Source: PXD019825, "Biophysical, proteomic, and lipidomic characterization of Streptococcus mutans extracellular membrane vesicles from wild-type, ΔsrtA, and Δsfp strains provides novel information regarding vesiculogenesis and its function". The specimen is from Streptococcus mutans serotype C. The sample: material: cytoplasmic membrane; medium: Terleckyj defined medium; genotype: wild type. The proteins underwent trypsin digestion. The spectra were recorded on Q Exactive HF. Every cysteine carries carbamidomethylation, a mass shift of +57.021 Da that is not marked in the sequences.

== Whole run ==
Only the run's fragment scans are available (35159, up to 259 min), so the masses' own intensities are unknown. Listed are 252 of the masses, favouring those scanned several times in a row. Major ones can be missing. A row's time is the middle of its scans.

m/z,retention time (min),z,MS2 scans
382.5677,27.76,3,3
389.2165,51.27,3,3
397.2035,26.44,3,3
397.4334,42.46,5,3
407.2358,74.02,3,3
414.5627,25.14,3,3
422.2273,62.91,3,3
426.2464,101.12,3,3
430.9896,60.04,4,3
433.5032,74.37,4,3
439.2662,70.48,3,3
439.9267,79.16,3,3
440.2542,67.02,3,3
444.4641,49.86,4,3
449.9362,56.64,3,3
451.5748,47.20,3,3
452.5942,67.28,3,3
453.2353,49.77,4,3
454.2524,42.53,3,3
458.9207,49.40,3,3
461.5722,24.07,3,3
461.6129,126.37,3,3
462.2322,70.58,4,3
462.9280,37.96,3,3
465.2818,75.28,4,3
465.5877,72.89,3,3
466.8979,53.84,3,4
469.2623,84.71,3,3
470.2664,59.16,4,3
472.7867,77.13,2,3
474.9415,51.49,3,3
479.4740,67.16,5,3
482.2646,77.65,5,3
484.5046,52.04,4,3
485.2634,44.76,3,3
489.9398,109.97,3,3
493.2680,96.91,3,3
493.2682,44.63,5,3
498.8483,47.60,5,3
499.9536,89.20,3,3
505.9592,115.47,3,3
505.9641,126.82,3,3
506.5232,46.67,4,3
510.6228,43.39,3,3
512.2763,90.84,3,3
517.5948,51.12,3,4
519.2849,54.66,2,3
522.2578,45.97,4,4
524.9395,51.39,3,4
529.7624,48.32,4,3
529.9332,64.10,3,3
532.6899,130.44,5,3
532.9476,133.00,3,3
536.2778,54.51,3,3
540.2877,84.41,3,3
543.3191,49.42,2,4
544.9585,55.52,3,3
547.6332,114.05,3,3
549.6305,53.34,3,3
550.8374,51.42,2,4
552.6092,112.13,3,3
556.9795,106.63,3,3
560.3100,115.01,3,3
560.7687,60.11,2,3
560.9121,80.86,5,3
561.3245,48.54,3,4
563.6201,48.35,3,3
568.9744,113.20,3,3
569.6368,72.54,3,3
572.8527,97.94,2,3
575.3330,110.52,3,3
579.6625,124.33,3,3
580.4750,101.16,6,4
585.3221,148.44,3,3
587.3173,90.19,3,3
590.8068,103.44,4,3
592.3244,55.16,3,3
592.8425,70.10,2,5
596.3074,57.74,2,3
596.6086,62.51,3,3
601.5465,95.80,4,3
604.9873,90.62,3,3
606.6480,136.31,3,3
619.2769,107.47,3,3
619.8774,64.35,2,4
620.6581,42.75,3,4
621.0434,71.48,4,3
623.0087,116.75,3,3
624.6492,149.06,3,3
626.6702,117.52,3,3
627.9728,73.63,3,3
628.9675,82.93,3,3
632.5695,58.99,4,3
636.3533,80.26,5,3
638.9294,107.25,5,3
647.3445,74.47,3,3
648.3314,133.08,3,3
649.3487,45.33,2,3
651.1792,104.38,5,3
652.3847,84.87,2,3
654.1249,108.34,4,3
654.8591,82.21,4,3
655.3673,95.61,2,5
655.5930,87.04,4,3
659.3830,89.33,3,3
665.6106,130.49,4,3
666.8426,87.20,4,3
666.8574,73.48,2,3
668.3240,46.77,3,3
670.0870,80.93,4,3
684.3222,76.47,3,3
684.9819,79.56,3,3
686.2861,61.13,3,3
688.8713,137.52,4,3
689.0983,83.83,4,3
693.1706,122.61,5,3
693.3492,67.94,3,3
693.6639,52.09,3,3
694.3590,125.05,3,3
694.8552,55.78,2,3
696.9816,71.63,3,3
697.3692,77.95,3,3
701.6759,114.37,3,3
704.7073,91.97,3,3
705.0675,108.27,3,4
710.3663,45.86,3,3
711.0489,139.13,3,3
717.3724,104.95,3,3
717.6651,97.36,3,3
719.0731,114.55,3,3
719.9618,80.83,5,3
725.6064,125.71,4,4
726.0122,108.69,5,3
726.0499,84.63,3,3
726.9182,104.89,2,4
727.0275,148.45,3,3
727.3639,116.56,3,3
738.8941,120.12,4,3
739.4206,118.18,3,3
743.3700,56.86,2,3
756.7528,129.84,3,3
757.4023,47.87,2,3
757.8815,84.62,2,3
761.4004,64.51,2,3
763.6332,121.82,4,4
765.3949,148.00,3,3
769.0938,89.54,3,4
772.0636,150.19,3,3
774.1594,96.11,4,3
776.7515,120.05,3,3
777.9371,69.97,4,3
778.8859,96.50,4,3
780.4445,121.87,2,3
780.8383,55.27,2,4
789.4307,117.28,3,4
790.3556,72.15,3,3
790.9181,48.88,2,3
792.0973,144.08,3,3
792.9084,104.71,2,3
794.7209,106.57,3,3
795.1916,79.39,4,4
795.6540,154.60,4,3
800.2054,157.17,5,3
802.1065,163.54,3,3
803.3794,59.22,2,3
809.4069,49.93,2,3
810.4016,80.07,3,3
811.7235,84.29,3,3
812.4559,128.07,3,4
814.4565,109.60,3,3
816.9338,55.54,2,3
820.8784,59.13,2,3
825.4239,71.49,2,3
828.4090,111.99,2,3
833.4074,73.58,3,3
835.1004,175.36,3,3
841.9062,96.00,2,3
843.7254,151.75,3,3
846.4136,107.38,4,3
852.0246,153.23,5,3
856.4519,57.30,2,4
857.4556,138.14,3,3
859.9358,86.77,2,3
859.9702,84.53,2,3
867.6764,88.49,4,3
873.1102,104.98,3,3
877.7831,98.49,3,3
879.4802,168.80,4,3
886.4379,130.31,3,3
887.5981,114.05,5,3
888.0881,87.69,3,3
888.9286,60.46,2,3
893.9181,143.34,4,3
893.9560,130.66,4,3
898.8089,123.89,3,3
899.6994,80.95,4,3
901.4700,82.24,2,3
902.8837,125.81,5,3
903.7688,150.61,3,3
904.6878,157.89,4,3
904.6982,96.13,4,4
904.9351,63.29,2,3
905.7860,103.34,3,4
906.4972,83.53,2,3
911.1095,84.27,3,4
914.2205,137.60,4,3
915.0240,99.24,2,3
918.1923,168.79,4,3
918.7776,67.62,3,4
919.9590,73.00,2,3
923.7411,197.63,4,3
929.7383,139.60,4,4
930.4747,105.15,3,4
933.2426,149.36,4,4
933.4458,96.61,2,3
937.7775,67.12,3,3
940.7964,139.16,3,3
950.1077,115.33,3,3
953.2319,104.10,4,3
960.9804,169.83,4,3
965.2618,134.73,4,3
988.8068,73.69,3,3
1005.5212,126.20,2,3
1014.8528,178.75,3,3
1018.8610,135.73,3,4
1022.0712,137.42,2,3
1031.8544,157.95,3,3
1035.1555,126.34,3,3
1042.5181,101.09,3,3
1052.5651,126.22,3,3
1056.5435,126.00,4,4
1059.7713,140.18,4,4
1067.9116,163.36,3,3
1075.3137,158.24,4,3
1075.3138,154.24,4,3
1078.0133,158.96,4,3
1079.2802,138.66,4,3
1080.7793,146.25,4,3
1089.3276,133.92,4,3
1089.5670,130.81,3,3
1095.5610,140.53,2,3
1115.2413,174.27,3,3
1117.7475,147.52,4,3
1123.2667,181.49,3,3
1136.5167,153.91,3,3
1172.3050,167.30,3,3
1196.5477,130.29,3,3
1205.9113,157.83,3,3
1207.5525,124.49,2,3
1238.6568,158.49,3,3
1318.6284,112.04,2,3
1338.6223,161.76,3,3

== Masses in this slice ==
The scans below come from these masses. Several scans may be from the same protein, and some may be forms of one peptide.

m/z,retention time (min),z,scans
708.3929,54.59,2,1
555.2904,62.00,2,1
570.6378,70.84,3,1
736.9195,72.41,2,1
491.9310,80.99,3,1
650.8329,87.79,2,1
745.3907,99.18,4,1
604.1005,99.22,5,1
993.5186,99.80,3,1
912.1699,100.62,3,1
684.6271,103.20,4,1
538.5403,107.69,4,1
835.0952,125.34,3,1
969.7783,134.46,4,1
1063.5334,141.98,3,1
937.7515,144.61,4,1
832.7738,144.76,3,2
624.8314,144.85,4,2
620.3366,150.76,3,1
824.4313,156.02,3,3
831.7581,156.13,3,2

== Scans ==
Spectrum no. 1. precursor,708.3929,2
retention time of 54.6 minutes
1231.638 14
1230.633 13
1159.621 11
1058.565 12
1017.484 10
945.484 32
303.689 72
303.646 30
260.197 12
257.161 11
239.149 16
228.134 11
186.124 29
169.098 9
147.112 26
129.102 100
Matches:
  GKATIEDAEQLLK (99%)
Annotated peaks: y(1)-H2O (129.102) | y(1) (147.112) | b(2)-NH3 (169.098) | b(2) (186.124) | b(3)-H2O (239.149) | b(3) (257.161) | y(2) (260.197) | y(8) (945.484) | y(9) (1058.565) | y(10) (1159.621)

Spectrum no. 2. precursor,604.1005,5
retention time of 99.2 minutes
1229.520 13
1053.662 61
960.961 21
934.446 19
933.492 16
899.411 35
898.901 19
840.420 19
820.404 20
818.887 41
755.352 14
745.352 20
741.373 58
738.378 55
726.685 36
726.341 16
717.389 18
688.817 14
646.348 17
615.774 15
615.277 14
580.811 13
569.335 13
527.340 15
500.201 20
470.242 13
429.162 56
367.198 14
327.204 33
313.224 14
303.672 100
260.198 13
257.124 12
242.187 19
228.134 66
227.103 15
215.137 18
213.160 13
Matches:
  IKAPESDVAGQANVFIFPDLQSGNIGYK + a calcium ion in place of two protons (+37.947 Da) (site open) (40%)
Annotated peaks: internal-VAG (228.134) | b(2) (242.187) | internal-AGQ (257.124) | b(3) (313.224) | y(3) (367.198) | internal-PESD (429.162) | y(11)^2 (615.277) | y(11)^2 13C (615.774) | y(12)^2 (688.817) | y(7) (738.378) | b(7) (741.373) | y(13)^2 (745.352) | y(14)^2 (818.887) | y(17)^2 (960.961)

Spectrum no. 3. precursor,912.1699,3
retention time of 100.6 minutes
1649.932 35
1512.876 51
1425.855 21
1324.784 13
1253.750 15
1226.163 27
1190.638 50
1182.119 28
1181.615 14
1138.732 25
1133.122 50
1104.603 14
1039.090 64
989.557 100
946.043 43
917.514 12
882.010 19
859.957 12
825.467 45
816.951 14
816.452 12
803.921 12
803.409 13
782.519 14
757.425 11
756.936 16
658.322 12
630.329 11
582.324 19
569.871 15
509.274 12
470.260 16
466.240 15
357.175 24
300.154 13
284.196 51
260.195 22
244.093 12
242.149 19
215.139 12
Matches:
  LGLADGMVSGAIHSTADTVRPALQIIK (99%)
Annotated peaks: internal-LQ (242.149) | internal-ADG (244.093) | y(2) (260.195) | b(3) (284.196) | internal-LAD (300.154) | internal-GLAD (357.175) | b(5) (470.260) | b(6)-H2O (509.274) | y(10)^2 (569.871) | a(7) (630.329) | b(7) (658.322) | y(14)^2 (756.936) | y(7) (782.519) | y(15)-H2O^2 (816.452) | y(15)-NH3^2 (816.951) | y(15)^2 (825.467) | y(16)^2 (882.010) | y(17)^2 (917.514) | y(18)^2 (946.043) | y(19)^2 (989.557) | y(20)^2 (1039.090) | y(21)^2 (1104.603) | y(22)^2 (1133.122) | y(10) (1138.732) | b(24)^2 (1181.615) | y(23)-NH3^2 (1182.119) | y(23)^2 (1190.638) | y(24)^2 (1226.163) | y(11) (1253.750) | y(12) (1324.784) | y(13) (1425.855) | y(14) (1512.876) | y(15) (1649.932)

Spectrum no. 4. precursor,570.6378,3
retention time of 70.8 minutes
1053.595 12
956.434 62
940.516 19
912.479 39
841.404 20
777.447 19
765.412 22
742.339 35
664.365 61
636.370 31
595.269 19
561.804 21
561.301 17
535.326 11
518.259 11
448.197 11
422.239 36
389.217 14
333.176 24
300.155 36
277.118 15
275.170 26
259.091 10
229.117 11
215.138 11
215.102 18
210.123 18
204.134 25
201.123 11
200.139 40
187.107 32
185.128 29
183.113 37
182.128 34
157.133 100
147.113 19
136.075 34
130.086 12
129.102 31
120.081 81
Matches:
  LADVEELYLPYKEK (99%)
Annotated peaks: y(1)-H2O (129.102) | y(1)-NH3 (130.086) | imm(Y) (136.075) | y(1) (147.113) | a(2) (157.133) | b(2) (185.128) | b(3) (300.155) | internal-PYK (389.217) | internal-PYKE (518.259) | y(5) (664.365) | y(6) (777.447) | y(7) (940.516) | y(8) (1053.595)
Probably co-isolated: AIDVFFDGEK, charge 2, m/z 570.78; its peaks: y(3) (333.176) | y(5) (595.269) | y(6) (742.339) | y(7) (841.404) | y(8) (956.434)

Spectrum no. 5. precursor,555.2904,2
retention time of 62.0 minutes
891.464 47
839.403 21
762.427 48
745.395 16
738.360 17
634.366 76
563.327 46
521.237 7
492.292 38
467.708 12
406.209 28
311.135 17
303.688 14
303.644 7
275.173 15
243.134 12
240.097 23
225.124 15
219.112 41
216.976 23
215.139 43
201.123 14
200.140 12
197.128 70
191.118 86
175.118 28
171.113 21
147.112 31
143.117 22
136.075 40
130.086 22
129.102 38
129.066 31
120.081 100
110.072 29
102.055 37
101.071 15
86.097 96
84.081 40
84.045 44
Matches:
  AFEQAAGFLR (99%)
Annotated peaks: imm(E-H2O) (84.045) | imm(L/I) (86.097) | imm(Q) (101.071) | imm(E) (102.055) | imm(F) (120.081) | internal-AG (129.066) | y(1) (175.118) | a(2) (191.118) | b(2) (219.112) | y(4) (492.292) | y(5) (563.327) | y(6) (634.366) | y(7)-NH3 (745.395) | y(7) (762.427) | y(8) (891.464)

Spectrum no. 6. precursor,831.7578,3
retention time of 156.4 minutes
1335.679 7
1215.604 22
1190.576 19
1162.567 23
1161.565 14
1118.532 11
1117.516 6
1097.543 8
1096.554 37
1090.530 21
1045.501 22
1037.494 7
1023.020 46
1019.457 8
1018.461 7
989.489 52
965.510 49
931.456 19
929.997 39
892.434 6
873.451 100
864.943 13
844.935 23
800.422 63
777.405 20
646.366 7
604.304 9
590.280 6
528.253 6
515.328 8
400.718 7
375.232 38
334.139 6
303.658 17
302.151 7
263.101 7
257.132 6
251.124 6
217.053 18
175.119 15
Matches: no confident match

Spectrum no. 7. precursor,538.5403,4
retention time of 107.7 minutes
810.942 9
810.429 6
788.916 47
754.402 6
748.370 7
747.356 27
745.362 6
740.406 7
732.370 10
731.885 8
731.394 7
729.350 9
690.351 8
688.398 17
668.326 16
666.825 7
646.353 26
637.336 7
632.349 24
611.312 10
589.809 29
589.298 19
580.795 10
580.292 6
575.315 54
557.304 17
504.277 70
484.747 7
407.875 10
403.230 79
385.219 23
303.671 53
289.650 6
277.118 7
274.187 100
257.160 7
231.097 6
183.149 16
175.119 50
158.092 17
Matches:
  LKFEGLIEPIILGDATEVR with a calcium ion in place of two protons (+37.947 Da) (unlocalised) (90%)
Annotated peaks: y(1)-NH3 (158.092) | y(1) (175.119) | internal-TE (231.097) | y(2)-NH3 (257.160) | y(2) (274.187) | internal-FE (277.118) | y(3)-H2O (385.219) | y(3) (403.230) | b(8)^2 (484.747) | y(4) (504.277) | b(5)-H2O (557.304) | b(5) (575.315) | b(10)-H2O^2 (580.795) | b(10)^2 (589.809) | b(11)-H2O^2 (637.336) | b(11)^2 (646.353) | y(12)-H2O^2 (666.825) | b(6) (688.398) | y(6) (690.351) | y(7)-H2O (729.350) | b(13)^2 (731.394) | y(13)^2 (732.370) | y(7) (747.356) | b(14)^2 (788.916)

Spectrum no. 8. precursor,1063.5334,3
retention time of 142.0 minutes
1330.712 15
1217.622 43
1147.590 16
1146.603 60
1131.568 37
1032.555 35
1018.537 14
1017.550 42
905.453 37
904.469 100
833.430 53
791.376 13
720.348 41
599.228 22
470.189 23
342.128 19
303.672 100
Matches:
  LIFADCAINIEPDEQELAEIAINTADTAK (90%)
Annotated peaks: internal-EPD (342.128) | internal-PDEQE (599.228) | b(6) (720.348) | b(7) (791.376) | y(8) (833.430) | b(8) (904.469) | y(10) (1017.550) | b(10) (1131.568) | y(11) (1146.603) | y(12) (1217.622) | y(13) (1330.712)

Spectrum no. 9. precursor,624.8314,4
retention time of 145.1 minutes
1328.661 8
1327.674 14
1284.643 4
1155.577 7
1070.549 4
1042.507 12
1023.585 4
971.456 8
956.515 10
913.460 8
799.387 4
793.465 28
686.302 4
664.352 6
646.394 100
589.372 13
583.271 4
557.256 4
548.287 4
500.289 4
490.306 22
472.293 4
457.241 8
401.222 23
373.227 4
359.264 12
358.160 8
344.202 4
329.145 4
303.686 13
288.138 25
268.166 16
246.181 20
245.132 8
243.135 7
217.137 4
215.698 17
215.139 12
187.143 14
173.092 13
Matches:
  ATIEDAEQLLKDVNYFGVMLVK (99%)
Annotated peaks: b(2) (173.092) | internal-TI-CO (187.143) | internal-TI (215.139) | internal-ML-CO (217.137) | internal-IE (243.135) | internal-ML (245.132) | y(2) (246.181) | b(3)-H2O (268.166) | internal-GVM (288.138) | internal-AEQ (329.145) | internal-IED (358.160) | y(3) (359.264) | internal-GVML (401.222) | internal-KDVN (457.241) | y(4)-H2O (472.293) | y(4) (490.306) | b(6)-H2O (583.271) | y(5) (589.372) | y(6) (646.394) | b(12)^2 (664.352) | y(7) (793.465) | y(8) (956.515) | b(9) (971.456) | y(9) (1070.549) | y(11) (1284.643) | b(12) (1327.674)

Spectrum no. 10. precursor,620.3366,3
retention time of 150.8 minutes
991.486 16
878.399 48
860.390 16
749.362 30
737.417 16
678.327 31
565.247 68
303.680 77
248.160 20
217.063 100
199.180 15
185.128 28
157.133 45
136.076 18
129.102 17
Matches:
  ALTGAIDILIEALSDDTK (90%)
Annotated peaks: y(1)-H2O (129.102) | a(2) (157.133) | b(2) (185.128) | y(2) (248.160) | y(5) (565.247) | y(6) (678.327) | b(8)-H2O (737.417) | y(7) (749.362) | y(8)-H2O (860.390) | y(8) (878.399) | y(9) (991.486)

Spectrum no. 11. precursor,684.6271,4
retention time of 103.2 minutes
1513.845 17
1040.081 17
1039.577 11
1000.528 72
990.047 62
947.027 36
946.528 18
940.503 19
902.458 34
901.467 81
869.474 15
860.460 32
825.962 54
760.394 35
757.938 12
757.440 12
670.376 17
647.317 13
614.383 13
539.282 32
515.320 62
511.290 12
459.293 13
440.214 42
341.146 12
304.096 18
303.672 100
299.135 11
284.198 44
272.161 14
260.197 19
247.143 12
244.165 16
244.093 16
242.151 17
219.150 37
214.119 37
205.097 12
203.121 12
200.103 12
Relative to scan 3, this peptide measures about 0.99 Da heavier. The peaks in common include that scan's b(3) and y(2). Moved by the same mass, divided by the ion's charge: scan 3's y(14) to 1513.845, y(14)^2 to 757.440, y(15)^2 to 825.962, y(18)^2 to 946.528, y(19)^2 to 990.047.
Matches:
  LGLADGMVSGAIHSTADTVRPALQ[+0.9840]IIK (75%)
Annotated peaks: internal-GLA (242.151) | internal-ADG (244.093) | y(2) (260.197) | b(3) (284.198) | internal-DGM (304.096) | y(14)^2 (757.440) | y(14)^2 13C (757.938) | y(15)^2 (825.962) | y(18)^2 (946.528) | y(18)^2 13C (947.027) | y(19)^2 (990.047) | y(20)^2 (1039.577) | y(20)^2 13C (1040.081) | y(14) (1513.845)

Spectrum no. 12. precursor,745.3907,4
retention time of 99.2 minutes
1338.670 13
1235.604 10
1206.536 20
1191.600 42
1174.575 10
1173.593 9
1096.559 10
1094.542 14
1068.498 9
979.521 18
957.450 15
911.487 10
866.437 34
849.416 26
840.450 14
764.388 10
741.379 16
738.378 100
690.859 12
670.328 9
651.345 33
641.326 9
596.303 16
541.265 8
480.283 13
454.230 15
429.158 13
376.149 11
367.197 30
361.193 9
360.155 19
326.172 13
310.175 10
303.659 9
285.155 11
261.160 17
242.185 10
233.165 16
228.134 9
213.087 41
Matches:
  IKAPESDVAGQANVFIFPDLQSGNIGYK (90%)
Annotated peaks: internal-PD (213.087) | internal-NI (228.134) | b(2) (242.185) | b(5)-H2O^2 (261.160) | internal-ANV (285.155) | y(2) (310.175) | y(6)^2 (326.172) | internal-FPD (360.155) | y(3) (367.197) | internal-PESD (429.158) | internal-PDLQ (454.230) | y(4) (480.283) | internal-PDLQS (541.265) | y(11)^2 (596.303) | b(13)^2 (641.326) | y(6) (651.345) | b(14)^2 (690.859) | y(7) (738.378) | b(7) (741.379) | b(15)^2 (764.388) | b(8) (840.450) | y(8)-NH3 (849.416) | y(8) (866.437) | b(9) (911.487) | y(9) (979.521) | y(10) (1094.542) | b(11) (1096.559) | y(11)-H2O (1173.593) | y(11)-NH3 (1174.575) | y(11) (1191.600) | y(12) (1338.670)

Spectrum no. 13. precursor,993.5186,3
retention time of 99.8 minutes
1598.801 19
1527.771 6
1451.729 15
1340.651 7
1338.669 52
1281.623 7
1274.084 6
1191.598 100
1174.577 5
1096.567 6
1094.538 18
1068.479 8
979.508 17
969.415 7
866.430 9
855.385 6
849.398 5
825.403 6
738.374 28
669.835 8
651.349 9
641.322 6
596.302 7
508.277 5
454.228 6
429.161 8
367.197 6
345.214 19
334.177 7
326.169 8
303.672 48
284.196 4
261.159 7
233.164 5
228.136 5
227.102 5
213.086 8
The same neutral mass as scan 12, at another charge. Shared peaks include that scan's y(6)^2, y(7), y(8), y(9), y(10), y(11), y(11)^2 and y(12).
Matches:
  IKAPESDVAGQANVFIFPDLQSGNIGYK (90%)
Annotated peaks: internal-PD (213.086) | internal-PE (227.102) | b(5)-H2O^2 (261.159) | y(6)^2 (326.169) | internal-IGY (334.177) | y(3) (367.197) | internal-PESD (429.161) | internal-PDLQ (454.228) | y(11)^2 (596.302) | b(13)^2 (641.322) | y(6) (651.349) | y(12)^2 (669.835) | y(7) (738.374) | y(8)-NH3 (849.398) | y(8) (866.430) | y(9) (979.508) | y(10) (1094.538) | b(11) (1096.567) | y(11)-NH3 (1174.577) | y(11) (1191.598) | b(13) (1281.623) | y(12) (1338.669) | y(13) (1451.729) | b(15) (1527.771) | y(14) (1598.801)

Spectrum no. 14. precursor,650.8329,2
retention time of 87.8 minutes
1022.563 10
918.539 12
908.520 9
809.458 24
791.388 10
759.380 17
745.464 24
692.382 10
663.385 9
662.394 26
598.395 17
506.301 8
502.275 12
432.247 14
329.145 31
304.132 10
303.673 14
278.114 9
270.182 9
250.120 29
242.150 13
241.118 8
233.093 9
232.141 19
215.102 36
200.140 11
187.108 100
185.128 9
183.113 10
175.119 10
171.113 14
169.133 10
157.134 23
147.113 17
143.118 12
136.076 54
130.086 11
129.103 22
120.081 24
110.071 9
Matches:
  DVNYFGVM[+15.9949]LVK (99%)
Annotated peaks: imm(F) (120.081) | y(1)-H2O (129.103) | y(1)-NH3 (130.086) | imm(Y) (136.076) | y(1) (147.113) | a(2) (187.108) | b(2) (215.102) | internal-NY-CO (250.120) | internal-NY (278.114) | internal-GVM[+15.9949] (304.132) | b(3) (329.145) | y(4) (506.301) | y(6)-CH4SO (598.395) | y(6) (662.394) | y(7)-CH4SO (745.464) | y(7) (809.458) | y(8)-CH4SO (908.520) | y(9)-CH4SO (1022.563)

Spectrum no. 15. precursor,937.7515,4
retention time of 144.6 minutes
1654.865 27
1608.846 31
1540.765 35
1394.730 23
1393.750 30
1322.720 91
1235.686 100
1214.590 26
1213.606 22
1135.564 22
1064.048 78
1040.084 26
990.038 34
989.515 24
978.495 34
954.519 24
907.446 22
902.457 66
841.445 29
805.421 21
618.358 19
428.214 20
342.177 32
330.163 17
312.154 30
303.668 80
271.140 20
Matches:
  LAENLDFVVETVVNQVGVNVNTASPALLSHVSGLNK (60%)
Annotated peaks: internal-VET-H2O (312.154) | internal-VET (330.163) | b(4) (428.214) | y(12)^2 (618.358) | y(8) (841.445) | b(8) (902.457) | y(9) (954.519) | y(20)^2 (989.515) | b(11)-H2O (1213.606) | b(11)-NH3 (1214.590) | y(12) (1235.686) | y(13) (1322.720) | y(14) (1393.750) | y(16) (1608.846) | b(15)-NH3 (1654.865)

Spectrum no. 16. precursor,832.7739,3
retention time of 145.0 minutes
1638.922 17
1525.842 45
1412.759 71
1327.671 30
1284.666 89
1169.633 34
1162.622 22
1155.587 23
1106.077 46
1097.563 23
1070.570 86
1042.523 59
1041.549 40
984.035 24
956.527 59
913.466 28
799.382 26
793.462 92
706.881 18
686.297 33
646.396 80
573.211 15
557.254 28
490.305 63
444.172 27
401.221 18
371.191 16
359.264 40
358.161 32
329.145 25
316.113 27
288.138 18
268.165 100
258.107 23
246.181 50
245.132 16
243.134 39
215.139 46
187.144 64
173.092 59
The same neutral mass as scan 9, at another charge and at about the same time. The peaks in common include scan 9's y(2), y(3), y(4), y(6), y(7), y(8), y(9) and y(11).
Matches:
  ATIEDAEQLLKDVNYFGVMLVK (99%)
Annotated peaks: b(2) (173.092) | internal-TI-CO (187.144) | internal-TI (215.139) | internal-IE (243.134) | internal-ML (245.132) | y(2) (246.181) | internal-EQ (258.107) | b(3)-H2O (268.165) | internal-GVM (288.138) | internal-EDA (316.113) | internal-AEQ (329.145) | internal-IED (358.161) | y(3) (359.264) | internal-EQL (371.191) | internal-GVML (401.221) | internal-DAEQ (444.172) | y(4) (490.305) | y(6) (646.396) | y(12)^2 (706.881) | y(7) (793.462) | y(8) (956.527) | y(17)^2 (984.035) | y(18)^2 (1041.549) | y(9) (1070.570) | y(19)-NH3^2 (1097.563) | y(19)^2 (1106.077) | y(20)^2 (1162.622) | y(10) (1169.633) | y(11) (1284.666) | b(12) (1327.671) | y(12) (1412.759) | y(13) (1525.842) | y(14) (1638.922)

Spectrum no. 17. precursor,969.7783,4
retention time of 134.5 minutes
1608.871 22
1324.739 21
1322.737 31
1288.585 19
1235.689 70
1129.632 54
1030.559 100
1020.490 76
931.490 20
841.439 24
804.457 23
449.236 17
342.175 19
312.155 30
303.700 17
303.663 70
Matches:
  KLAENLDFVVETVVNQVGVNVNTASPALLSHVSGLNK (60%)
Annotated peaks: internal-VNQ (342.175) | y(8) (841.439) | b(8) (931.490) | b(9) (1030.559) | b(10) (1129.632) | y(12) (1235.689) | y(13) (1322.737) | y(16) (1608.871)

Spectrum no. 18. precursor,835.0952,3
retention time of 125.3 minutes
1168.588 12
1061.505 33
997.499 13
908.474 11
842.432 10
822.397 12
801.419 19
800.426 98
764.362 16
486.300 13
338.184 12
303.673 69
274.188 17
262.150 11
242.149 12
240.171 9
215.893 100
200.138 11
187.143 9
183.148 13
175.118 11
Matches:
  LGM[+15.9949]FDAIGPILQGLNM[+15.9949]PVNDLSR (60%)
Annotated peaks: y(1) (175.118) | internal-AIG (242.149) | y(2) (262.150) | b(7) (764.362) | y(7) (800.426) | y(9)-CH4SO (997.499) | y(9) (1061.505)

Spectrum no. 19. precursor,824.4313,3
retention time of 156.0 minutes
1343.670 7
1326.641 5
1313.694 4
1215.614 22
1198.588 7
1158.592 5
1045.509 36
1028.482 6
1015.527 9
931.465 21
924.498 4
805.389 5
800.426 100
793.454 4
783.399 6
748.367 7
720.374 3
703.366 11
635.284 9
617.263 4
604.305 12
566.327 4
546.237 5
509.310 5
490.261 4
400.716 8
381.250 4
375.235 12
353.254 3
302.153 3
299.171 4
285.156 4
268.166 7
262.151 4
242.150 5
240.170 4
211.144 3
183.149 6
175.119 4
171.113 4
Matches:
  LGMFDAIGPILQGLNMPVNDLSR (99%)
Annotated peaks: b(2) (171.113) | y(1) (175.119) | internal-PI-CO (183.149) | internal-PI (211.144) | internal-LQ (242.150) | y(2) (262.151) | internal-IGP (268.166) | internal-GLN (285.156) | internal-LQG (299.171) | b(3) (302.153) | y(3) (375.235) | internal-IGPI (381.250) | y(7)^2 (400.716) | y(4) (490.261) | internal-PILQG (509.310) | b(5)-H2O (546.237) | y(5) (604.305) | b(6) (635.284) | y(6) (703.366) | y(13)-NH3^2 (720.374) | b(7) (748.367) | y(7)-NH3 (783.399) | y(7) (800.426) | b(8) (805.389) | y(8) (931.465) | b(10) (1015.527) | y(9)-NH3 (1028.482) | y(9) (1045.509) | y(10) (1158.592) | y(11)-NH3 (1198.588) | y(11) (1215.614) | b(13) (1313.694) | y(12)-NH3 (1326.641) | y(12) (1343.670)

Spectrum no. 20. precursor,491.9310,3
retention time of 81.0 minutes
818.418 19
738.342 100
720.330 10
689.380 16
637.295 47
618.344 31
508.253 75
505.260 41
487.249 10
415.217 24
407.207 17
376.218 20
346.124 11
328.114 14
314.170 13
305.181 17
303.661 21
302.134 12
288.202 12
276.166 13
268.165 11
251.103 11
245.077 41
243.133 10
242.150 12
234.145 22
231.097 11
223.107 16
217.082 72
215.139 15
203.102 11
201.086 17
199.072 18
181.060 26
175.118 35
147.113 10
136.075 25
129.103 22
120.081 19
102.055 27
Matches:
  LTAELQEAIEAASK (99%)
Annotated peaks: imm(E) (102.055) | y(1)-H2O (129.103) | y(1) (147.113) | b(2) (215.139) | y(2) (234.145) | b(3)-H2O (268.165) | internal-TAE (302.134) | y(3) (305.181) | internal-AEL (314.170) | y(4) (376.218) | b(4) (415.217) | y(5)-H2O (487.249) | y(5) (505.260) | y(6) (618.344) | y(7) (689.380) | y(8) (818.418)

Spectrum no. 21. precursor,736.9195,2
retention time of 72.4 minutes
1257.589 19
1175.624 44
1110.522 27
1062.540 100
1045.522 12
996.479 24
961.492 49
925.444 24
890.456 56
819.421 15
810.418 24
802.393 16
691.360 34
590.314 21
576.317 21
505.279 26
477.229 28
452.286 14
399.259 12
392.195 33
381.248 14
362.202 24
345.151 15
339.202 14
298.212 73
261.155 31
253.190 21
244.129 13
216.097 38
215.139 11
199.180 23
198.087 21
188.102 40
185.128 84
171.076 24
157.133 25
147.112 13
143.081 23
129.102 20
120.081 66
Matches:
  LAIITAAQTLDNTK (98%)
Annotated peaks: y(1)-H2O (129.102) | internal-AA (143.081) | y(1) (147.112) | a(2) (157.133) | b(2) (185.128) | internal-IT (215.139) | internal-TAA (244.129) | b(3) (298.212) | y(3) (362.202) | internal-AIIT (399.259) | y(4) (477.229) | y(5) (590.314) | y(6) (691.360) | y(7)-NH3 (802.393) | y(7) (819.421) | y(8) (890.456) | y(9) (961.492) | y(10)-NH3 (1045.522) | y(10) (1062.540) | y(11) (1175.624)
Probably co-isolated: NTFNADSFALMNK, charge 2, m/z 736.85; its peaks: b(2) (216.097) | y(2) (261.155) | y(3) (392.195) | y(4) (505.279) | y(5) (576.317) | y(7) (810.418) | y(8) (925.444) | y(9) (996.479) | y(10) (1110.522) | y(11) (1257.589)

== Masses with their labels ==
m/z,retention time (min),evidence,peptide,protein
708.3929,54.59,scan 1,GKATIEDAEQLLK,pta
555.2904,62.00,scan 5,AFEQAAGFLR,RNA-binding transcriptional accessory protein (A0AAX1K4J3)
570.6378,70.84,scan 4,LADVEELYLPYKEK,RNA-binding transcriptional accessory protein (A0AAX1K4J3)
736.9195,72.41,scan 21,LAIITAAQTLDNTK,pta
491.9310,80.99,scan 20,LTAELQEAIEAASK,RNA-binding transcriptional accessory protein (A0AAX1K4J3)
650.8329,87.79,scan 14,DVNYFGVM[+15.9949]LVK,pta
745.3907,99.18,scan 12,IKAPESDVAGQANVFIFPDLQSGNIGYK,pta
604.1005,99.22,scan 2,"IKAPESDVAGQANVFIFPDLQSGNIGYK, carrying a calcium ion in place of two protons (+37.947 Da) at an undetermined site (only a guess)","pta, if the peptide is right"
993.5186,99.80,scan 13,IKAPESDVAGQANVFIFPDLQSGNIGYK,pta
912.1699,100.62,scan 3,LGLADGMVSGAIHSTADTVRPALQIIK,pta
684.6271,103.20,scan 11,LGLADGMVSGAIHSTADTVRPALQ[+0.9840]IIK (uncertain),"pta, if the peptide is right"
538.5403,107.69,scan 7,LKFEGLIEPIILGDATEVR with a calcium ion in place of two protons (+37.947 Da); the site is not settled,pta
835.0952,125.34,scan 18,LGM[+15.9949]FDAIGPILQGLNM[+15.9949]PVNDLSR (uncertain),"pta, if the peptide is right"
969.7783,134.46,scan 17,KLAENLDFVVETVVNQVGVNVNTASPALLSHVSGLNK (uncertain),"RNA-binding transcriptional accessory protein (A0AAX1K4J3), if the peptide is right"
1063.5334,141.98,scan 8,LIFADCAINIEPDEQELAEIAINTADTAK,pta
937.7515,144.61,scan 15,LAENLDFVVETVVNQVGVNVNTASPALLSHVSGLNK (uncertain),"RNA-binding transcriptional accessory protein (A0AAX1K4J3), if the peptide is right"
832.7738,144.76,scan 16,ATIEDAEQLLKDVNYFGVMLVK,pta
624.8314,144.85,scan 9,ATIEDAEQLLKDVNYFGVMLVK,pta
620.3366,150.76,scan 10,ALTGAIDILIEALSDDTK,RNA-binding transcriptional accessory protein (A0AAX1K4J3)
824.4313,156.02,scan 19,LGMFDAIGPILQGLNMPVNDLSR,pta
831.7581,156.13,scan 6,not assigned,-

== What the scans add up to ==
- Scans 1, 3, 7, 8, 9, 12, 13, 14, 16, 19 and 21: 9 peptides of Phosphate acetyltransferase (pta, A0AAX1K515). These scans cover residues 38-56, 93-143, 166-194, 254-281, 286-308 and 318-331 of its 331 residues. Scans 2, 11 and 18 may belong here too.
- Scans 4, 5, 10 and 20: 4 peptides of RNA-binding transcriptional accessory protein (IGS65_004305, A0AAX1K4J3). These scans cover residues 80-107, 152-169 and 528-537 of its 708 residues. Scans 15 and 17 may belong here too.